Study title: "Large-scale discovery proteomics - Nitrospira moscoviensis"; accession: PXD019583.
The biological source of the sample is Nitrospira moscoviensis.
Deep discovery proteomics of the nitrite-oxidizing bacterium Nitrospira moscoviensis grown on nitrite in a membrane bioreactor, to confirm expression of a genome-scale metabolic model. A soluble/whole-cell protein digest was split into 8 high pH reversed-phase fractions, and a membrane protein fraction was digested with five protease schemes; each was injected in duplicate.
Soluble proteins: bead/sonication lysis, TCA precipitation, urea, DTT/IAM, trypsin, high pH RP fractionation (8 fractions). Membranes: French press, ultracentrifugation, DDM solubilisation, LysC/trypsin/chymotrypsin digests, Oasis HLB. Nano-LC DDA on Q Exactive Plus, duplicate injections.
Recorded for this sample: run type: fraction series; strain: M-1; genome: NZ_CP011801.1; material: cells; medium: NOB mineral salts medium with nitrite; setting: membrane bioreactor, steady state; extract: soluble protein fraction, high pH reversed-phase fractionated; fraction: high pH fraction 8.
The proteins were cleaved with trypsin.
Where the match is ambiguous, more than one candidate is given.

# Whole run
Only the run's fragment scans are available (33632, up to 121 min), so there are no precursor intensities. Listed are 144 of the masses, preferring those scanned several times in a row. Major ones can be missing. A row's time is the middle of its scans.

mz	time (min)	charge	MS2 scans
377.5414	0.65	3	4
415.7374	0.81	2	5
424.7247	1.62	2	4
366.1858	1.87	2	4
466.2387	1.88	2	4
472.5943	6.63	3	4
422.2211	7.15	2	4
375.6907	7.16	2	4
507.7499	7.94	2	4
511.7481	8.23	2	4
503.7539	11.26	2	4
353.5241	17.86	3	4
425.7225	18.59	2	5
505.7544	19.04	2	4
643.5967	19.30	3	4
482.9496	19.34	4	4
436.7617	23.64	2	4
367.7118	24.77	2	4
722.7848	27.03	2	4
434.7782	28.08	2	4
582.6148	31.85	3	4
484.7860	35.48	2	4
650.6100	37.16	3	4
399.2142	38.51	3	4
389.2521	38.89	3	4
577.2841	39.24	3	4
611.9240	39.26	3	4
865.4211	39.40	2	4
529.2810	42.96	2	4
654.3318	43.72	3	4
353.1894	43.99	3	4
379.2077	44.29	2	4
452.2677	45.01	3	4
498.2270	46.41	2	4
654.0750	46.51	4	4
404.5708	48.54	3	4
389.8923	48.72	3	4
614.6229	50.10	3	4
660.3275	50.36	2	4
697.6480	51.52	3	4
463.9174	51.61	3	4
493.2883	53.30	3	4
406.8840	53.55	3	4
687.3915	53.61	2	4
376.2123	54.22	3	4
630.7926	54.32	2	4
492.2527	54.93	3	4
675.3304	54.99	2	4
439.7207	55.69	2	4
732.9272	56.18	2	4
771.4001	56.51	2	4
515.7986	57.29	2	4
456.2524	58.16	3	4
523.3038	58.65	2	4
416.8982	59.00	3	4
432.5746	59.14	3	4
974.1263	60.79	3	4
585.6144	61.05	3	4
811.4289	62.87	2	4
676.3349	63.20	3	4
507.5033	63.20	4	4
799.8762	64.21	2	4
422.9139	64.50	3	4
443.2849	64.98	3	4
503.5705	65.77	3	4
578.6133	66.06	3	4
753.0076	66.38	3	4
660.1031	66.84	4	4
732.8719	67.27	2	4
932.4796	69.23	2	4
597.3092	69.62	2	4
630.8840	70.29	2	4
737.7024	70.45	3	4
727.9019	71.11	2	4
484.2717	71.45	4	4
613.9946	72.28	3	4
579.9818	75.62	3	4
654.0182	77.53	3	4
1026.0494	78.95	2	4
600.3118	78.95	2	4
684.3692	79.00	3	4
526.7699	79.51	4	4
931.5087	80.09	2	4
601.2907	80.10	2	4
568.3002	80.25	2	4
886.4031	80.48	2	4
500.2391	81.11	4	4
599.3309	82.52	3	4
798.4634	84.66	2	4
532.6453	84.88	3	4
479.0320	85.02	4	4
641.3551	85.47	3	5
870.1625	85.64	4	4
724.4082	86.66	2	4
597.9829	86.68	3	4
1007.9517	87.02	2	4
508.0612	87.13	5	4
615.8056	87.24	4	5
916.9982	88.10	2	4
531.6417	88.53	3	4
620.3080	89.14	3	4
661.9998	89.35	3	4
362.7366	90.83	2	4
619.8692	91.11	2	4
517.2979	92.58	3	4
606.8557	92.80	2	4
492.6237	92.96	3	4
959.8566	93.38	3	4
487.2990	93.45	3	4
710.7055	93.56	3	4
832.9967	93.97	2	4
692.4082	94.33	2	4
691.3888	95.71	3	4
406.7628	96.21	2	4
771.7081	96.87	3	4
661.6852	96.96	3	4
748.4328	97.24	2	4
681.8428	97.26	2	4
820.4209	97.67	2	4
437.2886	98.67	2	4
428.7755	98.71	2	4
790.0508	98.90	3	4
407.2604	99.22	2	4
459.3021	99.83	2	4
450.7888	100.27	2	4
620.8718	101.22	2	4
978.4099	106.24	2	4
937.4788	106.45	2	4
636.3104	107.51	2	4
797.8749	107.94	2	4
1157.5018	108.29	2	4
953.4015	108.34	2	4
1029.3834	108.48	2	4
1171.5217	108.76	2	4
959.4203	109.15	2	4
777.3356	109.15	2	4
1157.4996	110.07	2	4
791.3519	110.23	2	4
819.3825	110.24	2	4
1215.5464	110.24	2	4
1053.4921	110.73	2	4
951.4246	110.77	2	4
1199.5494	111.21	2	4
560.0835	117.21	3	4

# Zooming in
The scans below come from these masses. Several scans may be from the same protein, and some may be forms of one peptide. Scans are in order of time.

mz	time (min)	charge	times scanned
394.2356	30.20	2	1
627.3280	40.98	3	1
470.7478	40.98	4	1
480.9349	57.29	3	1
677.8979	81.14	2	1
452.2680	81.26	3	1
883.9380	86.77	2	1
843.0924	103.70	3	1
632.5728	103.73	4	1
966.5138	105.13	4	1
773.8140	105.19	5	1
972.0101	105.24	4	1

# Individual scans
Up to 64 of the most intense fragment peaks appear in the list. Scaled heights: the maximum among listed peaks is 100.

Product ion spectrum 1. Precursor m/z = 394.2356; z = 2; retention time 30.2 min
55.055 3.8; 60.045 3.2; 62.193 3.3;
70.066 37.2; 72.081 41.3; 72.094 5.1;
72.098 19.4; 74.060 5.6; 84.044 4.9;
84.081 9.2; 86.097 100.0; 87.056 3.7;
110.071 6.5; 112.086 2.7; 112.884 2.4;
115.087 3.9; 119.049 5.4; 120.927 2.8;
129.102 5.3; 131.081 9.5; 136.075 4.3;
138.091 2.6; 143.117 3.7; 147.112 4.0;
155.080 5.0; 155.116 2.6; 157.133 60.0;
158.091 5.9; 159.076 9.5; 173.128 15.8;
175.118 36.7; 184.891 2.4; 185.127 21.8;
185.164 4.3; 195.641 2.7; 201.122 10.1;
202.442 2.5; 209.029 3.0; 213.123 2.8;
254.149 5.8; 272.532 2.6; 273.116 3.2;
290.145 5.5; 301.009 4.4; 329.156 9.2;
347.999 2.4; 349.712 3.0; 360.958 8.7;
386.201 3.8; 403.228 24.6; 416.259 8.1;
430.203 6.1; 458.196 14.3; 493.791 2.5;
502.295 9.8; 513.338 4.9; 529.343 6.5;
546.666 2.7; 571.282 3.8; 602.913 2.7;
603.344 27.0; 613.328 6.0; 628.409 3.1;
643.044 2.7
Top hit: ALTVLDR (confident)
Peak assignments:
55.055 3.8 <?>; 60.045 3.2 <?>; 62.193 3.3 <?>;
70.066 37.2 <?>; 72.081 41.3 <immonium V>; 72.094 5.1 <?>;
72.098 19.4 <?>; 74.060 5.6 <immonium T>; 84.044 4.9 <?>;
84.081 9.2 <?>; 86.097 100.0 <immonium L/I>; 87.056 3.7 <?>;
110.071 6.5 <?>; 112.086 2.7 <immonium R-NH3>; 112.884 2.4 <?>;
115.087 3.9 <?>; 119.049 5.4 <?>; 120.927 2.8 <?>;
129.102 5.3 <?>; 131.081 9.5 <?>; 136.075 4.3 <?>;
138.091 2.6 <?>; 143.117 3.7 <?>; 147.112 4.0 <?>;
155.080 5.0 <?>; 155.116 2.6 <?>; 157.133 60.0 <a2>;
158.091 5.9 <y1-NH3>; 159.076 9.5 <?>; 173.128 15.8 <int(TV-CO)>;
175.118 36.7 <y1>; 184.891 2.4 <?>; 185.127 21.8 <b2>;
185.164 4.3 <?>; 195.641 2.7 <?>; 201.122 10.1 <int(TV)>;
202.442 2.5 <?>; 209.029 3.0 <?>; 213.123 2.8 <?>;
254.149 5.8 <?>; 272.532 2.6 <?>; 273.116 3.2 <y2-NH3>;
290.145 5.5 <y2>; 301.009 4.4 <?>; 329.156 9.2 <?>;
347.999 2.4 <?>; 349.712 3.0 <y6-H2O^2+>; 360.958 8.7 <?>;
386.201 3.8 <y3-NH3>; 403.228 24.6 <y3>; 416.259 8.1 <?>;
430.203 6.1 <?>; 458.196 14.3 <?>; 493.791 2.5 <?>;
502.295 9.8 <y4>; 513.338 4.9 <?>; 529.343 6.5 <?>;
546.666 2.7 <?>; 571.282 3.8 <?>; 602.913 2.7 <?>;
603.344 27.0 <y5>; 613.328 6.0 <?>; 628.409 3.1 <?>;
643.044 2.7 <?>
Likely also present: RGDELPPGVIK (3+, m/z 394.23): y1 147.112, b3 329.156, b4 458.196, y5 513.338, b5 571.282

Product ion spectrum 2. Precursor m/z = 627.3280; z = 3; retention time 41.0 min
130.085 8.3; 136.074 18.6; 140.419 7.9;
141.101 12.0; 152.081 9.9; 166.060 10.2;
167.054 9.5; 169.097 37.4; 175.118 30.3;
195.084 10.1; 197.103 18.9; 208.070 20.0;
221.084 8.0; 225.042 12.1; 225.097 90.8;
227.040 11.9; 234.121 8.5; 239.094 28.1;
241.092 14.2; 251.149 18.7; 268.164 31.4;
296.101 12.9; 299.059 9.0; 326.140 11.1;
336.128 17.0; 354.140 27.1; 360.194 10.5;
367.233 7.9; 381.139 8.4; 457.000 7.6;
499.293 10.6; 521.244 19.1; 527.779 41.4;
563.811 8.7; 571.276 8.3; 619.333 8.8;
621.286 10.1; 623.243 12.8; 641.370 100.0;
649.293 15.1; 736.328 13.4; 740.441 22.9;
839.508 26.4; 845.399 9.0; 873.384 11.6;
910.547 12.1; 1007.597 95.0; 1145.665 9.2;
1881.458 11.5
Top hit: SHEGPDLHPAVVPLAQGR (confident)
Peak assignments:
130.085 8.3 <?>; 136.074 18.6 <?>; 140.419 7.9 <?>;
141.101 12.0 <int(PA-CO)>; 152.081 9.9 <?>; 166.060 10.2 <?>;
167.054 9.5 <?>; 169.097 37.4 <int(PA)>; 175.118 30.3 <y1>;
195.084 10.1 <?>; 197.103 18.9 <a2>; 208.070 20.0 <?>;
221.084 8.0 <?>; 225.042 12.1 <?>; 225.097 90.8 <b2>;
227.040 11.9 <?>; 234.121 8.5 <?>; 239.094 28.1 <?>;
241.092 14.2 <?>; 251.149 18.7 <int(LH)>; 268.164 31.4 <int(PAV)>;
296.101 12.9 <?>; 299.059 9.0 <?>; 326.140 11.1 <a3>;
336.128 17.0 <b3-H2O>; 354.140 27.1 <b3>; 360.194 10.5 <y3>;
367.233 7.9 <int(PAVV)>; 381.139 8.4 <?>; 457.000 7.6 <?>;
499.293 10.6 <?>; 521.244 19.1 <b10^2+>; 527.779 41.4 <?>;
563.811 8.7 <?>; 571.276 8.3 <?>; 619.333 8.8 <?>;
621.286 10.1 <?>; 623.243 12.8 <b6>; 641.370 100.0 <y6>;
649.293 15.1 <?>; 736.328 13.4 <b7>; 740.441 22.9 <y7>;
839.508 26.4 <y8>; 845.399 9.0 <?>; 873.384 11.6 <b8>;
910.547 12.1 <y9>; 1007.597 95.0 <y10>; 1145.665 9.2 <?>;
1881.458 11.5 <?>

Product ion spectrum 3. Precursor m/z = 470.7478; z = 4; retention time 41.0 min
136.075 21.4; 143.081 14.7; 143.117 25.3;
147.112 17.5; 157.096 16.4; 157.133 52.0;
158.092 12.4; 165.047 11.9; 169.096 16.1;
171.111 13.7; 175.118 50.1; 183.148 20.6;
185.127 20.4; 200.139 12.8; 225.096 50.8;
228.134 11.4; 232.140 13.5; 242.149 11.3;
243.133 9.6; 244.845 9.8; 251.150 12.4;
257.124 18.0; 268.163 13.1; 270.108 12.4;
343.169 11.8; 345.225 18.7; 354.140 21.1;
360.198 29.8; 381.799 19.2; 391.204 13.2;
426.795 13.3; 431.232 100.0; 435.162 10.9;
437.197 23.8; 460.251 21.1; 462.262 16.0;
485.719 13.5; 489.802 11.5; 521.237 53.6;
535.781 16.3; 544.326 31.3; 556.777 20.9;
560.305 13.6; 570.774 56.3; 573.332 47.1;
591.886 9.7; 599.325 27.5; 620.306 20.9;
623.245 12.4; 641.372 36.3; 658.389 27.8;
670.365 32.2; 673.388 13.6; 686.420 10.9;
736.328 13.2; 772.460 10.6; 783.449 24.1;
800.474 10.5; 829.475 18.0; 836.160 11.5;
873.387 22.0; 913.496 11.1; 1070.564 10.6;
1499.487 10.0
The same neutral mass as scan 2, at another charge and at about the same time. Recurring here: scan 2's b3, b6, b7, b8, b10^2+, y1, y3 and y6.
Top hit: SHEGPDLHPAVVPLAQGR (confident)
Peak assignments:
136.075 21.4 <?>; 143.081 14.7 <?>; 143.117 25.3 <int(AV-CO)>;
147.112 17.5 <?>; 157.096 16.4 <?>; 157.133 52.0 <?>;
158.092 12.4 <y1-NH3>; 165.047 11.9 <?>; 169.096 16.1 <int(PA)>;
171.111 13.7 <int(AV)>; 175.118 50.1 <y1>; 183.148 20.6 <?>;
185.127 20.4 <?>; 200.139 12.8 <?>; 225.096 50.8 <b2>;
228.134 11.4 <?>; 232.140 13.5 <y2>; 242.149 11.3 <?>;
243.133 9.6 <?>; 244.845 9.8 <?>; 251.150 12.4 <int(LH)>;
257.124 18.0 <int(AQG)>; 268.163 13.1 <int(PAV)>; 270.108 12.4 <int(GPD)>;
343.169 11.8 <y3-NH3>; 345.225 18.7 <?>; 354.140 21.1 <b3>;
360.198 29.8 <y3>; 381.799 19.2 <?>; 391.204 13.2 <?>;
426.795 13.3 <?>; 431.232 100.0 <y4>; 435.162 10.9 <?>;
437.197 23.8 <b8^2+>; 460.251 21.1 <?>; 462.262 16.0 <?>;
485.719 13.5 <b9^2+>; 489.802 11.5 <?>; 521.237 53.6 <b10^2+>;
535.781 16.3 <?>; 544.326 31.3 <y5>; 556.777 20.9 <?>;
560.305 13.6 <?>; 570.774 56.3 <b11^2+>; 573.332 47.1 <?>;
591.886 9.7 <?>; 599.325 27.5 <?>; 620.306 20.9 <b12^2+>;
623.245 12.4 <b6>; 641.372 36.3 <y6>; 658.389 27.8 <?>;
670.365 32.2 <?>; 673.388 13.6 <?>; 686.420 10.9 <?>;
736.328 13.2 <b7>; 772.460 10.6 <?>; 783.449 24.1 <?>;
800.474 10.5 <?>; 829.475 18.0 <?>; 836.160 11.5 <?>;
873.387 22.0 <b8>; 913.496 11.1 <?>; 1070.564 10.6 <?>;
1499.487 10.0 <?>
Likely also present: ALGVGTELAHSSIR (3+, m/z 470.93): b2 185.127, b3 242.149, y5 599.325, y6 670.365, y7 783.449

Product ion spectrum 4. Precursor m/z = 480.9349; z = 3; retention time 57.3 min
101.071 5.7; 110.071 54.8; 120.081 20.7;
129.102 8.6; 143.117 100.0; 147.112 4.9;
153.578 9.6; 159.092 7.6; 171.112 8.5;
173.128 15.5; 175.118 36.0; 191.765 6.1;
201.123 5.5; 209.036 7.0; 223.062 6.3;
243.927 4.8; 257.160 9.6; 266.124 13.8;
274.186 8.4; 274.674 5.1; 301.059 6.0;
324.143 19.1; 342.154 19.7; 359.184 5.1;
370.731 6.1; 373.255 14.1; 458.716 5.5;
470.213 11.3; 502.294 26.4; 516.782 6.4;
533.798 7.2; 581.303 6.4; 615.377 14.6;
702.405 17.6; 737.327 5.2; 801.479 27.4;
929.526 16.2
Top hit: GLGFHQVSLEVVR (confident)
Peak assignments:
101.071 5.7 <immonium Q>; 110.071 54.8 <immonium H>; 120.081 20.7 <immonium F>;
129.102 8.6 <?>; 143.117 100.0 <a2>; 147.112 4.9 <?>;
153.578 9.6 <?>; 159.092 7.6 <?>; 171.112 8.5 <b2>;
173.128 15.5 <int(SL-CO)>; 175.118 36.0 <y1>; 191.765 6.1 <?>;
201.123 5.5 <int(SL)>; 209.036 7.0 <?>; 223.062 6.3 <?>;
243.927 4.8 <?>; 257.160 9.6 <y2-NH3>; 266.124 13.8 <int(HQ)>;
274.186 8.4 <y2>; 274.674 5.1 <?>; 301.059 6.0 <?>;
324.143 19.1 <?>; 342.154 19.7 <int(GFH)>; 359.184 5.1 <?>;
370.731 6.1 <?>; 373.255 14.1 <y3>; 458.716 5.5 <?>;
470.213 11.3 <int(GFHQ)>; 502.294 26.4 <y4>; 516.782 6.4 <?>;
533.798 7.2 <y9^2+>; 581.303 6.4 <?>; 615.377 14.6 <y5>;
702.405 17.6 <y6>; 737.327 5.2 <?>; 801.479 27.4 <y7>;
929.526 16.2 <y8>

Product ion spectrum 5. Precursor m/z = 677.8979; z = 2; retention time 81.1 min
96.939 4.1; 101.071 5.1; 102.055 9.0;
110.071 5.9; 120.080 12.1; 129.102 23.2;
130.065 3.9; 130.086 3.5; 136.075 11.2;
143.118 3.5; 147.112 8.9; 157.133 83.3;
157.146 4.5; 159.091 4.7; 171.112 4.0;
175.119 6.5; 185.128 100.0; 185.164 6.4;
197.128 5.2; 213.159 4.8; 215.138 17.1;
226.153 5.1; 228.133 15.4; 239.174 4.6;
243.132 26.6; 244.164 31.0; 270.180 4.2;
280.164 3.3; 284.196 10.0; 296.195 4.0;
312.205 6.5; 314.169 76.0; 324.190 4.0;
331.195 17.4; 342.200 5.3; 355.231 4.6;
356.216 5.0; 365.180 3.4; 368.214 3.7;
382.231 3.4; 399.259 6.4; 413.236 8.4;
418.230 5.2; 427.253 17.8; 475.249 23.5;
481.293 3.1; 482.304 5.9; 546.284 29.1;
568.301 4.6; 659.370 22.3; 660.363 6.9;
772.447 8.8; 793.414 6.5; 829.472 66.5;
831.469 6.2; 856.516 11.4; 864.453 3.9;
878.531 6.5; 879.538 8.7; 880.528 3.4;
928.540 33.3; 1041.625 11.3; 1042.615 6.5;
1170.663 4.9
Top hit: ALELVGLLAGSSPK (confident)
Peak assignments:
96.939 4.1 <?>; 101.071 5.1 <?>; 102.055 9.0 <immonium E>;
110.071 5.9 <?>; 120.080 12.1 <?>; 129.102 23.2 <y1-H2O>;
130.065 3.9 <?>; 130.086 3.5 <y1-NH3>; 136.075 11.2 <?>;
143.118 3.5 <int(GL-CO)>; 147.112 8.9 <y1>; 157.133 83.3 <a2>;
157.146 4.5 <?>; 159.091 4.7 <?>; 171.112 4.0 <int(GL)>;
175.119 6.5 <?>; 185.128 100.0 <b2>; 185.164 6.4 <int(LV-CO)>;
197.128 5.2 <?>; 213.159 4.8 <int(LV)>; 215.138 17.1 <int(LE-CO)>;
226.153 5.1 <y2-H2O>; 228.133 15.4 <?>; 239.174 4.6 <?>;
243.132 26.6 <int(LE)>; 244.164 31.0 <y2>; 270.180 4.2 <int(LVG)>;
280.164 3.3 <?>; 284.196 10.0 <int(GLL)>; 296.195 4.0 <?>;
312.205 6.5 <?>; 314.169 76.0 <b3>; 324.190 4.0 <int(ELV-H2O)>;
331.195 17.4 <y3>; 342.200 5.3 <int(ELV)>; 355.231 4.6 <int(GLLA)>;
356.216 5.0 <int(LEL)>; 365.180 3.4 <?>; 368.214 3.7 <?>;
382.231 3.4 <?>; 399.259 6.4 <a4>; 413.236 8.4 <?>;
418.230 5.2 <y4>; 427.253 17.8 <b4>; 475.249 23.5 <y5>;
481.293 3.1 <?>; 482.304 5.9 <?>; 546.284 29.1 <y6>;
568.301 4.6 <?>; 659.370 22.3 <y7>; 660.363 6.9 <?>;
772.447 8.8 <y8>; 793.414 6.5 <?>; 829.472 66.5 <y9>;
831.469 6.2 <?>; 856.516 11.4 <?>; 864.453 3.9 <?>;
878.531 6.5 <?>; 879.538 8.7 <?>; 880.528 3.4 <?>;
928.540 33.3 <y10>; 1041.625 11.3 <y11>; 1042.615 6.5 <?>;
1170.663 4.9 <y12>

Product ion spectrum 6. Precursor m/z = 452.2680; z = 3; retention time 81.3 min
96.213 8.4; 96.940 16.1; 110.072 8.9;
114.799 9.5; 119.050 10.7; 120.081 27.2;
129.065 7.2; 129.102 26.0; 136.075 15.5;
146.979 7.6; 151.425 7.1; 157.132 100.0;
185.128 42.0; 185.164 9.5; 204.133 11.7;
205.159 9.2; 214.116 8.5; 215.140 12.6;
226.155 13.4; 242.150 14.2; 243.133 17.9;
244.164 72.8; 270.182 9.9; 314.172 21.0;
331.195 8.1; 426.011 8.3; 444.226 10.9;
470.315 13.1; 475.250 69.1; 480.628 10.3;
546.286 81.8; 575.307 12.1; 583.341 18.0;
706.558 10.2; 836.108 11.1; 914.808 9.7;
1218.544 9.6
Same neutral mass as scan 5, at another charge and at about the same time. Recurring here: that scan's b2, b3, y2, y3, y5 and y6.
Top hit: ALELVGLLAGSSPK (confident)
Peak assignments:
96.213 8.4 <?>; 96.940 16.1 <?>; 110.072 8.9 <?>;
114.799 9.5 <?>; 119.050 10.7 <?>; 120.081 27.2 <?>;
129.065 7.2 <int(AG)>; 129.102 26.0 <y1-H2O>; 136.075 15.5 <?>;
146.979 7.6 <?>; 151.425 7.1 <?>; 157.132 100.0 <a2>;
185.128 42.0 <b2>; 185.164 9.5 <?>; 204.133 11.7 <?>;
205.159 9.2 <?>; 214.116 8.5 <?>; 215.140 12.6 <int(LE-CO)>;
226.155 13.4 <y2-H2O>; 242.150 14.2 <int(LAG)>; 243.133 17.9 <int(LE)>;
244.164 72.8 <y2>; 270.182 9.9 <int(LVG)>; 314.172 21.0 <b3>;
331.195 8.1 <y3>; 426.011 8.3 <?>; 444.226 10.9 <?>;
470.315 13.1 <?>; 475.250 69.1 <y5>; 480.628 10.3 <?>;
546.286 81.8 <y6>; 575.307 12.1 <?>; 583.341 18.0 <b6>;
706.558 10.2 <?>; 836.108 11.1 <?>; 914.808 9.7 <?>;
1218.544 9.6 <?>

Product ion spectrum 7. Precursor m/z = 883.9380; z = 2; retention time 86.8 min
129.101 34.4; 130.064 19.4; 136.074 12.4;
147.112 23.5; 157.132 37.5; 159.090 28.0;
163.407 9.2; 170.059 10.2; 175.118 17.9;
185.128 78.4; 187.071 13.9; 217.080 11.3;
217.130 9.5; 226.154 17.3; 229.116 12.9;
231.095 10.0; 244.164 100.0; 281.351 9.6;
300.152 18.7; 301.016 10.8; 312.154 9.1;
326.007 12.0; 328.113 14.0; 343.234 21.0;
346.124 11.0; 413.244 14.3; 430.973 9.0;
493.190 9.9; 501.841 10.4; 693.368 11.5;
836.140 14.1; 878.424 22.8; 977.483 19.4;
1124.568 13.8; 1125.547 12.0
Top hit: LALDTEFVGEDSFVPK (confident)
Peak assignments:
129.101 34.4 <y1-H2O>; 130.064 19.4 <?>; 136.074 12.4 <?>;
147.112 23.5 <y1>; 157.132 37.5 <a2>; 159.090 28.0 <?>;
163.407 9.2 <?>; 170.059 10.2 <?>; 175.118 17.9 <?>;
185.128 78.4 <b2>; 187.071 13.9 <int(GE)>; 217.080 11.3 <int(DT)>;
217.130 9.5 <?>; 226.154 17.3 <y2-H2O>; 229.116 12.9 <int(LD)>;
231.095 10.0 <int(TE)>; 244.164 100.0 <y2>; 281.351 9.6 <?>;
300.152 18.7 <int(ALD)>; 301.016 10.8 <?>; 312.154 9.1 <?>;
326.007 12.0 <?>; 328.113 14.0 <int(DTE-H2O)>; 343.234 21.0 <y3>;
346.124 11.0 <int(DTE)>; 413.244 14.3 <b4>; 430.973 9.0 <?>;
493.190 9.9 <int(DTEF)>; 501.841 10.4 <?>; 693.368 11.5 <?>;
836.140 14.1 <?>; 878.424 22.8 <y8>; 977.483 19.4 <y9>;
1124.568 13.8 <y10>; 1125.547 12.0 <?>

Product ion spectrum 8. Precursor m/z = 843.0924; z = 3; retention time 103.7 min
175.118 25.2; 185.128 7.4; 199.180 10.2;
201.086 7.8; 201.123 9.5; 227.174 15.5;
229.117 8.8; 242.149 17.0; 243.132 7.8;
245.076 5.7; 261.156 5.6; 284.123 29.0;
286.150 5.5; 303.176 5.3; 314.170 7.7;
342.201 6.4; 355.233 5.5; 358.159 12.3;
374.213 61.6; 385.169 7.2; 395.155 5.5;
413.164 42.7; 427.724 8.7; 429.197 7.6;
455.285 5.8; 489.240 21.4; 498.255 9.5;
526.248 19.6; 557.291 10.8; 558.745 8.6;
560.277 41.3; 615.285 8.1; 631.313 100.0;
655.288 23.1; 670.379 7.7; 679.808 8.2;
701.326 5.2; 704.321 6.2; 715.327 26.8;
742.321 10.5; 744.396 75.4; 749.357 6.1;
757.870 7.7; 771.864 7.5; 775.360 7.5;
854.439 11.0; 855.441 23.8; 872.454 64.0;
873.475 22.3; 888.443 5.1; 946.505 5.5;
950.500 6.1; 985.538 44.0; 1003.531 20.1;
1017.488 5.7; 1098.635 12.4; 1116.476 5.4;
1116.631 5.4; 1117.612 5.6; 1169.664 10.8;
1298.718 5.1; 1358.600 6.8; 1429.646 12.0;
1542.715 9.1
Top hit: PADEIESMKDLEALLQLAADAQR (confident)
Peak assignments:
175.118 25.2 <y1>; 185.128 7.4 <int(AL)>; 199.180 10.2 <int(LL-CO)>;
201.086 7.8 <int(EA)>; 201.123 9.5 <int(DL-CO)>; 227.174 15.5 <int(LL)>;
229.117 8.8 <int(DL)>; 242.149 17.0 <int(LQ)>; 243.132 7.8 <int(EI)>;
245.076 5.7 <int(DE)>; 261.156 5.6 <?>; 284.123 29.0 <b3>;
286.150 5.5 <y2-NH3>; 303.176 5.3 <y2>; 314.170 7.7 <int(LEA)>;
342.201 6.4 <?>; 355.233 5.5 <int(LLQ)>; 358.159 12.3 <int(DEI)>;
374.213 61.6 <y3>; 385.169 7.2 <a4>; 395.155 5.5 <b4-H2O>;
413.164 42.7 <b4>; 427.724 8.7 <y8-H2O^2+>; 429.197 7.6 <int(ADEI)>;
455.285 5.8 <?>; 489.240 21.4 <y4>; 498.255 9.5 <a5>;
526.248 19.6 <b5>; 557.291 10.8 <?>; 558.745 8.6 <b10^2+>;
560.277 41.3 <y5>; 615.285 8.1 <b11^2+>; 631.313 100.0 <y6>;
655.288 23.1 <b6>; 670.379 7.7 <?>; 679.808 8.2 <b12^2+>;
701.326 5.2 <?>; 704.321 6.2 <?>; 715.327 26.8 <b13^2+>;
742.321 10.5 <b7>; 744.396 75.4 <y7>; 749.357 6.1 <?>;
757.870 7.7 <?>; 771.864 7.5 <b14^2+>; 775.360 7.5 <?>;
854.439 11.0 <y8-H2O>; 855.441 23.8 <?>; 872.454 64.0 <y8>;
873.475 22.3 <?>; 888.443 5.1 <?>; 946.505 5.5 <?>;
950.500 6.1 <?>; 985.538 44.0 <y9>; 1003.531 20.1 <?>;
1017.488 5.7 <?>; 1098.635 12.4 <?>; 1116.476 5.4 <b10>;
1116.631 5.4 <?>; 1117.612 5.6 <?>; 1169.664 10.8 <y11>;
1298.718 5.1 <?>; 1358.600 6.8 <b12>; 1429.646 12.0 <b13>;
1542.715 9.1 <b14>

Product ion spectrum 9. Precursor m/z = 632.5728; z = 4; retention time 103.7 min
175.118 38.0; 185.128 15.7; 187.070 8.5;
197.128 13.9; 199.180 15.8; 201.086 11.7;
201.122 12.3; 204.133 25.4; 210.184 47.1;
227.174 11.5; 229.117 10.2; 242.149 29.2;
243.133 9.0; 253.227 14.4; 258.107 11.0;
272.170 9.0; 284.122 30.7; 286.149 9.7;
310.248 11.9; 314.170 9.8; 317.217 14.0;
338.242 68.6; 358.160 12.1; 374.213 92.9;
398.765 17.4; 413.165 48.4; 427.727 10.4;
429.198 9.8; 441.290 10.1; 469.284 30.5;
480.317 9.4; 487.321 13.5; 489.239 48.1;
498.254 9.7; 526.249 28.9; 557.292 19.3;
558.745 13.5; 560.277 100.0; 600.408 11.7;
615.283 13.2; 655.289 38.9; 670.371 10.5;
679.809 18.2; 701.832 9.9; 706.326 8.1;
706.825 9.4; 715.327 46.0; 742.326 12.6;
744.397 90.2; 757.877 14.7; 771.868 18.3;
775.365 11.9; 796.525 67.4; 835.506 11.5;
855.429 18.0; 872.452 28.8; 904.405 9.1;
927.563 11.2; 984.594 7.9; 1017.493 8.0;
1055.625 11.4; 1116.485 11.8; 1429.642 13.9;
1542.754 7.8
Same neutral mass as scan 8, at another charge and at about the same time. The peaks in common include that scan's b13^2+, b14^2+, y1, y3, y4, y5, y7 and y8.
Top hit: PADEIESMKDLEALLQLAADAQR (confident)
Peak assignments:
175.118 38.0 <y1>; 185.128 15.7 <int(AL)>; 187.070 8.5 <int(AD)>;
197.128 13.9 <?>; 199.180 15.8 <int(LL-CO)>; 201.086 11.7 <int(EA)>;
201.122 12.3 <int(DL-CO)>; 204.133 25.4 <?>; 210.184 47.1 <?>;
227.174 11.5 <int(LL)>; 229.117 10.2 <int(DL)>; 242.149 29.2 <int(LQ)>;
243.133 9.0 <int(EI)>; 253.227 14.4 <?>; 258.107 11.0 <int(AAD)>;
272.170 9.0 <?>; 284.122 30.7 <b3>; 286.149 9.7 <y2-NH3>;
310.248 11.9 <?>; 314.170 9.8 <int(LEA)>; 317.217 14.0 <?>;
338.242 68.6 <?>; 358.160 12.1 <int(DEI)>; 374.213 92.9 <y3>;
398.765 17.4 <?>; 413.165 48.4 <b4>; 427.727 10.4 <y8-H2O^2+>;
429.198 9.8 <int(ADEI)>; 441.290 10.1 <?>; 469.284 30.5 <?>;
480.317 9.4 <?>; 487.321 13.5 <?>; 489.239 48.1 <y4>;
498.254 9.7 <a5>; 526.249 28.9 <b5>; 557.292 19.3 <?>;
558.745 13.5 <b10^2+>; 560.277 100.0 <y5>; 600.408 11.7 <?>;
615.283 13.2 <b11^2+>; 655.289 38.9 <b6>; 670.371 10.5 <?>;
679.809 18.2 <b12^2+>; 701.832 9.9 <?>; 706.326 8.1 <b13-H2O^2+>;
706.825 9.4 <b13-H2O^2+ M+1>; 715.327 46.0 <b13^2+>; 742.326 12.6 <b7>;
744.397 90.2 <y7>; 757.877 14.7 <?>; 771.868 18.3 <b14^2+>;
775.365 11.9 <?>; 796.525 67.4 <?>; 835.506 11.5 <?>;
855.429 18.0 <y8-NH3>; 872.452 28.8 <y8>; 904.405 9.1 <?>;
927.563 11.2 <?>; 984.594 7.9 <?>; 1017.493 8.0 <?>;
1055.625 11.4 <?>; 1116.485 11.8 <b10>; 1429.642 13.9 <b13>;
1542.754 7.8 <?>

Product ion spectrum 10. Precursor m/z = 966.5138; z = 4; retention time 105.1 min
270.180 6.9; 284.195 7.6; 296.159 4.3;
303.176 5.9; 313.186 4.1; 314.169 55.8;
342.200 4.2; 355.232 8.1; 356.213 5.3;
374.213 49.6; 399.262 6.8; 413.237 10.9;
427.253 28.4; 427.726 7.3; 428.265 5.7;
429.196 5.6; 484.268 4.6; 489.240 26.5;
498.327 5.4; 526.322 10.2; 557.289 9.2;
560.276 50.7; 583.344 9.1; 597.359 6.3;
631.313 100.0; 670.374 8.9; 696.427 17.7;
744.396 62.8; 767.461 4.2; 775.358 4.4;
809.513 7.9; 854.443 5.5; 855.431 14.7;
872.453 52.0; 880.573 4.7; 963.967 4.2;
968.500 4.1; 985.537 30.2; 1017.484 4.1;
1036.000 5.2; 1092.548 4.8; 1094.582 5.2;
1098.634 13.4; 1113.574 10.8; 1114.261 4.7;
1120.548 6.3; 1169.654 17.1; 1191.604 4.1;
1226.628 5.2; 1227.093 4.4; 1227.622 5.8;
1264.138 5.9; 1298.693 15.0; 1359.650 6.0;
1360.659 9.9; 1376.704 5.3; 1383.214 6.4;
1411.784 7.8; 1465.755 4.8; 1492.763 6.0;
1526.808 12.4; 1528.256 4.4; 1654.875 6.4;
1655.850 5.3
Against scan 9, this peptide measures about 1335.76 Da heavier. Shared peaks include scan 9's y3, y4, y5, y7 and y8. Shifted by that mass, divided by the ion's charge: that scan's b10^2+ to 1226.628 (b24^2+ here), b13^2+ to 1383.214 (b27^2+ here).
Top hit: ALELVGLLAGSSPKPADEIESMKDLEALLQLAADAQR (confident)
Peak assignments:
270.180 6.9 <int(LVG)>; 284.195 7.6 <int(GLL)>; 296.159 4.3 <b3-H2O>;
303.176 5.9 <y2>; 313.186 4.1 <int(SPK)>; 314.169 55.8 <b3>;
342.200 4.2 <int(ELV)>; 355.232 8.1 <int(LLQ)>; 356.213 5.3 <int(LEL)>;
374.213 49.6 <y3>; 399.262 6.8 <?>; 413.237 10.9 <?>;
427.253 28.4 <b4>; 427.726 7.3 <y8-H2O^2+>; 428.265 5.7 <?>;
429.196 5.6 <int(ADEI)>; 484.268 4.6 <y9-H2O^2+>; 489.240 26.5 <y4>;
498.327 5.4 <a5>; 526.322 10.2 <b5>; 557.289 9.2 <?>;
560.276 50.7 <y5>; 583.344 9.1 <b6>; 597.359 6.3 <?>;
631.313 100.0 <y6>; 670.374 8.9 <?>; 696.427 17.7 <b7>;
744.396 62.8 <y7>; 767.461 4.2 <?>; 775.358 4.4 <?>;
809.513 7.9 <b8>; 854.443 5.5 <y8-H2O>; 855.431 14.7 <y8-NH3>;
872.453 52.0 <y8>; 880.573 4.7 <?>; 963.967 4.2 <?>;
968.500 4.1 <?>; 985.537 30.2 <y9>; 1017.484 4.1 <?>;
1036.000 5.2 <?>; 1092.548 4.8 <?>; 1094.582 5.2 <?>;
1098.634 13.4 <?>; 1113.574 10.8 <y20-H2O^2+>; 1114.261 4.7 <?>;
1120.548 6.3 <?>; 1169.654 17.1 <y11>; 1191.604 4.1 <?>;
1226.628 5.2 <b24^2+>; 1227.093 4.4 <?>; 1227.622 5.8 <?>;
1264.138 5.9 <y23^2+>; 1298.693 15.0 <y12>; 1359.650 6.0 <?>;
1360.659 9.9 <?>; 1376.704 5.3 <y25^2+>; 1383.214 6.4 <b27^2+>;
1411.784 7.8 <y13>; 1465.755 4.8 <?>; 1492.763 6.0 <?>;
1526.808 12.4 <y14>; 1528.256 4.4 <?>; 1654.875 6.4 <?>;
1655.850 5.3 <?>

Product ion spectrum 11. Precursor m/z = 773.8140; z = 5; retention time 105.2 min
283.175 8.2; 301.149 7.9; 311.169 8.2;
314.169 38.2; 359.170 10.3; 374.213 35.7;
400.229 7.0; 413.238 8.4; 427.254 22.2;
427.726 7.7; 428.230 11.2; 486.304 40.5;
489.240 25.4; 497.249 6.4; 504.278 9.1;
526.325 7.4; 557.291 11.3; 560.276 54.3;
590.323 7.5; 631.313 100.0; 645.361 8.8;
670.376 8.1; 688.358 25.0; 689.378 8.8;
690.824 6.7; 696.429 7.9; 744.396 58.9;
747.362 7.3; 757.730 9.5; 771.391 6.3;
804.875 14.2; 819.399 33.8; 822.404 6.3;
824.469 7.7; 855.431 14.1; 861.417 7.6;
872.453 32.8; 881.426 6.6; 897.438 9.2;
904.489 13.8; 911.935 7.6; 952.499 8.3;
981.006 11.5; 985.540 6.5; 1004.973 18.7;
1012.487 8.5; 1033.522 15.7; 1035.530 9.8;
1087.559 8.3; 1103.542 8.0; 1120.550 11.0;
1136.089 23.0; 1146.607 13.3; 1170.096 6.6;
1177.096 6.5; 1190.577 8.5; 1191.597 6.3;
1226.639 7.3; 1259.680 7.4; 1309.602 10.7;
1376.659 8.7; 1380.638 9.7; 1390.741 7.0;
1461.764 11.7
Top hit: ALELVGLLAGSSPKPADEIESMKDLEALLQLAADAQR with an M+2 precursor (fairly confident)
Peak assignments:
283.175 8.2 <?>; 301.149 7.9 <?>; 311.169 8.2 <?>;
314.169 38.2 <b3>; 359.170 10.3 <?>; 374.213 35.7 <y3>;
400.229 7.0 <?>; 413.238 8.4 <?>; 427.254 22.2 <b4>;
427.726 7.7 <y8-H2O^2+>; 428.230 11.2 <y8-H2O^2+ M+1>; 486.304 40.5 <?>;
489.240 25.4 <y4>; 497.249 6.4 <?>; 504.278 9.1 <?>;
526.325 7.4 <b5>; 557.291 11.3 <?>; 560.276 54.3 <y5>;
590.323 7.5 <?>; 631.313 100.0 <y6>; 645.361 8.8 <?>;
670.376 8.1 <?>; 688.358 25.0 <?>; 689.378 8.8 <?>;
690.824 6.7 <?>; 696.429 7.9 <b7>; 744.396 58.9 <y7>;
747.362 7.3 <?>; 757.730 9.5 <?>; 771.391 6.3 <?>;
804.875 14.2 <?>; 819.399 33.8 <?>; 822.404 6.3 <?>;
824.469 7.7 <?>; 855.431 14.1 <y8-NH3>; 861.417 7.6 <?>;
872.453 32.8 <y8>; 881.426 6.6 <?>; 897.438 9.2 <?>;
904.489 13.8 <?>; 911.935 7.6 <?>; 952.499 8.3 <?>;
981.006 11.5 <?>; 985.540 6.5 <y9>; 1004.973 18.7 <?>;
1012.487 8.5 <?>; 1033.522 15.7 <?>; 1035.530 9.8 <?>;
1087.559 8.3 <?>; 1103.542 8.0 <?>; 1120.550 11.0 <?>;
1136.089 23.0 <?>; 1146.607 13.3 <?>; 1170.096 6.6 <?>;
1177.096 6.5 <?>; 1190.577 8.5 <?>; 1191.597 6.3 <?>;
1226.639 7.3 <b24^2+>; 1259.680 7.4 <?>; 1309.602 10.7 <?>;
1376.659 8.7 <?>; 1380.638 9.7 <?>; 1390.741 7.0 <?>;
1461.764 11.7 <?>

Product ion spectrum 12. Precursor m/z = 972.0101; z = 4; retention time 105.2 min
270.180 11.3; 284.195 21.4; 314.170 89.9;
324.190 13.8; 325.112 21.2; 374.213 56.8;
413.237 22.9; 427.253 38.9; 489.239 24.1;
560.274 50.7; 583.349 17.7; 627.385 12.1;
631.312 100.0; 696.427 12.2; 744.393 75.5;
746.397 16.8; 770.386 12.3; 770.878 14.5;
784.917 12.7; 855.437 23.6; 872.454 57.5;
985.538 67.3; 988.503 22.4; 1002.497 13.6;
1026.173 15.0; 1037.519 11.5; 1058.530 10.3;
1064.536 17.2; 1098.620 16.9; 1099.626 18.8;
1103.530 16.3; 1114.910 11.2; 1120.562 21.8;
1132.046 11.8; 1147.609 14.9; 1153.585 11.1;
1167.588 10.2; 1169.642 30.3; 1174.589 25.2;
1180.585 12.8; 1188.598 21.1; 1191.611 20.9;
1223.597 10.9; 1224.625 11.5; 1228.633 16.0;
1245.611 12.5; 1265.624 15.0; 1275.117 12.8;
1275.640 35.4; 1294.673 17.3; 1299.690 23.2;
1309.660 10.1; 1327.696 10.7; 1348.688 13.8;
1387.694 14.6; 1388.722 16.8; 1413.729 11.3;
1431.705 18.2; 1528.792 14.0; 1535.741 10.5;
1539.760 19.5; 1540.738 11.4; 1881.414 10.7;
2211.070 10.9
Compared with scan 10, this peptide measures about 21.99 Da heavier. Shared peaks include that scan's b7, y3, y4, y5, y6, y7, y8 and y9. Moved by the same mass, divided by the ion's charge: that scan's y23^2+ to 1275.117, y25^2+ to 1387.694.
Top hit: ALELVGLLAGSSPKPADEIESMKDLEALLQLAADAQR + a sodium ion in place of a proton (+21.982 Da) (site open) (fairly confident)
Peak assignments:
270.180 11.3 <int(LVG)>; 284.195 21.4 <int(GLL)>; 314.170 89.9 <b3>;
324.190 13.8 <?>; 325.112 21.2 <?>; 374.213 56.8 <y3>;
413.237 22.9 <?>; 427.253 38.9 <b4>; 489.239 24.1 <y4>;
560.274 50.7 <y5>; 583.349 17.7 <?>; 627.385 12.1 <?>;
631.312 100.0 <y6>; 696.427 12.2 <b7>; 744.393 75.5 <y7>;
746.397 16.8 <?>; 770.386 12.3 <?>; 770.878 14.5 <?>;
784.917 12.7 <?>; 855.437 23.6 <?>; 872.454 57.5 <y8>;
985.538 67.3 <y9>; 988.503 22.4 <?>; 1002.497 13.6 <y28^3+>;
1026.173 15.0 <y29^3+>; 1037.519 11.5 <?>; 1058.530 10.3 <?>;
1064.536 17.2 <?>; 1098.620 16.9 <y10>; 1099.626 18.8 <y10 M+1>;
1103.530 16.3 <?>; 1114.910 11.2 <?>; 1120.562 21.8 <y32^3+>;
1132.046 11.8 <?>; 1147.609 14.9 <?>; 1153.585 11.1 <y33^3+>;
1167.588 10.2 <?>; 1169.642 30.3 <?>; 1174.589 25.2 <?>;
1180.585 12.8 <?>; 1188.598 21.1 <?>; 1191.611 20.9 <?>;
1223.597 10.9 <?>; 1224.625 11.5 <?>; 1228.633 16.0 <?>;
1245.611 12.5 <?>; 1265.624 15.0 <?>; 1275.117 12.8 <y23^2+>;
1275.640 35.4 <?>; 1294.673 17.3 <?>; 1299.690 23.2 <?>;
1309.660 10.1 <?>; 1327.696 10.7 <?>; 1348.688 13.8 <?>;
1387.694 14.6 <y25^2+>; 1388.722 16.8 <?>; 1413.729 11.3 <?>;
1431.705 18.2 <?>; 1528.792 14.0 <?>; 1535.741 10.5 <?>;
1539.760 19.5 <?>; 1540.738 11.4 <?>; 1881.414 10.7 <?>;
2211.070 10.9 <?>

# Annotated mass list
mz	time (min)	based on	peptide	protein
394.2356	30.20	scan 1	ALTVLDR	Uncharacterized protein (A0A0K2GK18)
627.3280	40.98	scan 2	SHEGPDLHPAVVPLAQGR	Uncharacterized protein (A0A0K2GK18)
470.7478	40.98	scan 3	SHEGPDLHPAVVPLAQGR	Uncharacterized protein (A0A0K2GK18)
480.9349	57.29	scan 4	GLGFHQVSLEVVR	exbD
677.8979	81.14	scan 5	ALELVGLLAGSSPK	Uncharacterized protein (A0A0K2GK18)
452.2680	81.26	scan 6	ALELVGLLAGSSPK	Uncharacterized protein (A0A0K2GK18)
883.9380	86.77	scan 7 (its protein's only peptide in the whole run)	LALDTEFVGEDSFVPK	rnd (rests on one peptide)
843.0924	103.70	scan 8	PADEIESMKDLEALLQLAADAQR	Uncharacterized protein (A0A0K2GK18)
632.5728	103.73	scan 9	PADEIESMKDLEALLQLAADAQR	Uncharacterized protein (A0A0K2GK18)
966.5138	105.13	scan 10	ALELVGLLAGSSPKPADEIESMKDLEALLQLAADAQR	Uncharacterized protein (A0A0K2GK18)
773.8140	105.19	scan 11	ALELVGLLAGSSPKPADEIESMKDLEALLQLAADAQR with an M+2 precursor	Uncharacterized protein (A0A0K2GK18)
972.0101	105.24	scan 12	ALELVGLLAGSSPKPADEIESMKDLEALLQLAADAQR with a sodium ion in place of a proton (+21.982 Da); the site is not settled	Uncharacterized protein (A0A0K2GK18)

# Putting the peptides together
- Scans 1, 2, 3, 5, 6, 8, 9, 10, 11 and 12: 5 peptides of Uncharacterized protein (NITMOv2_4574, A0A0K2GK18). These scans cover residues 62-98, 110-116 and 147-164 of its 245 residues.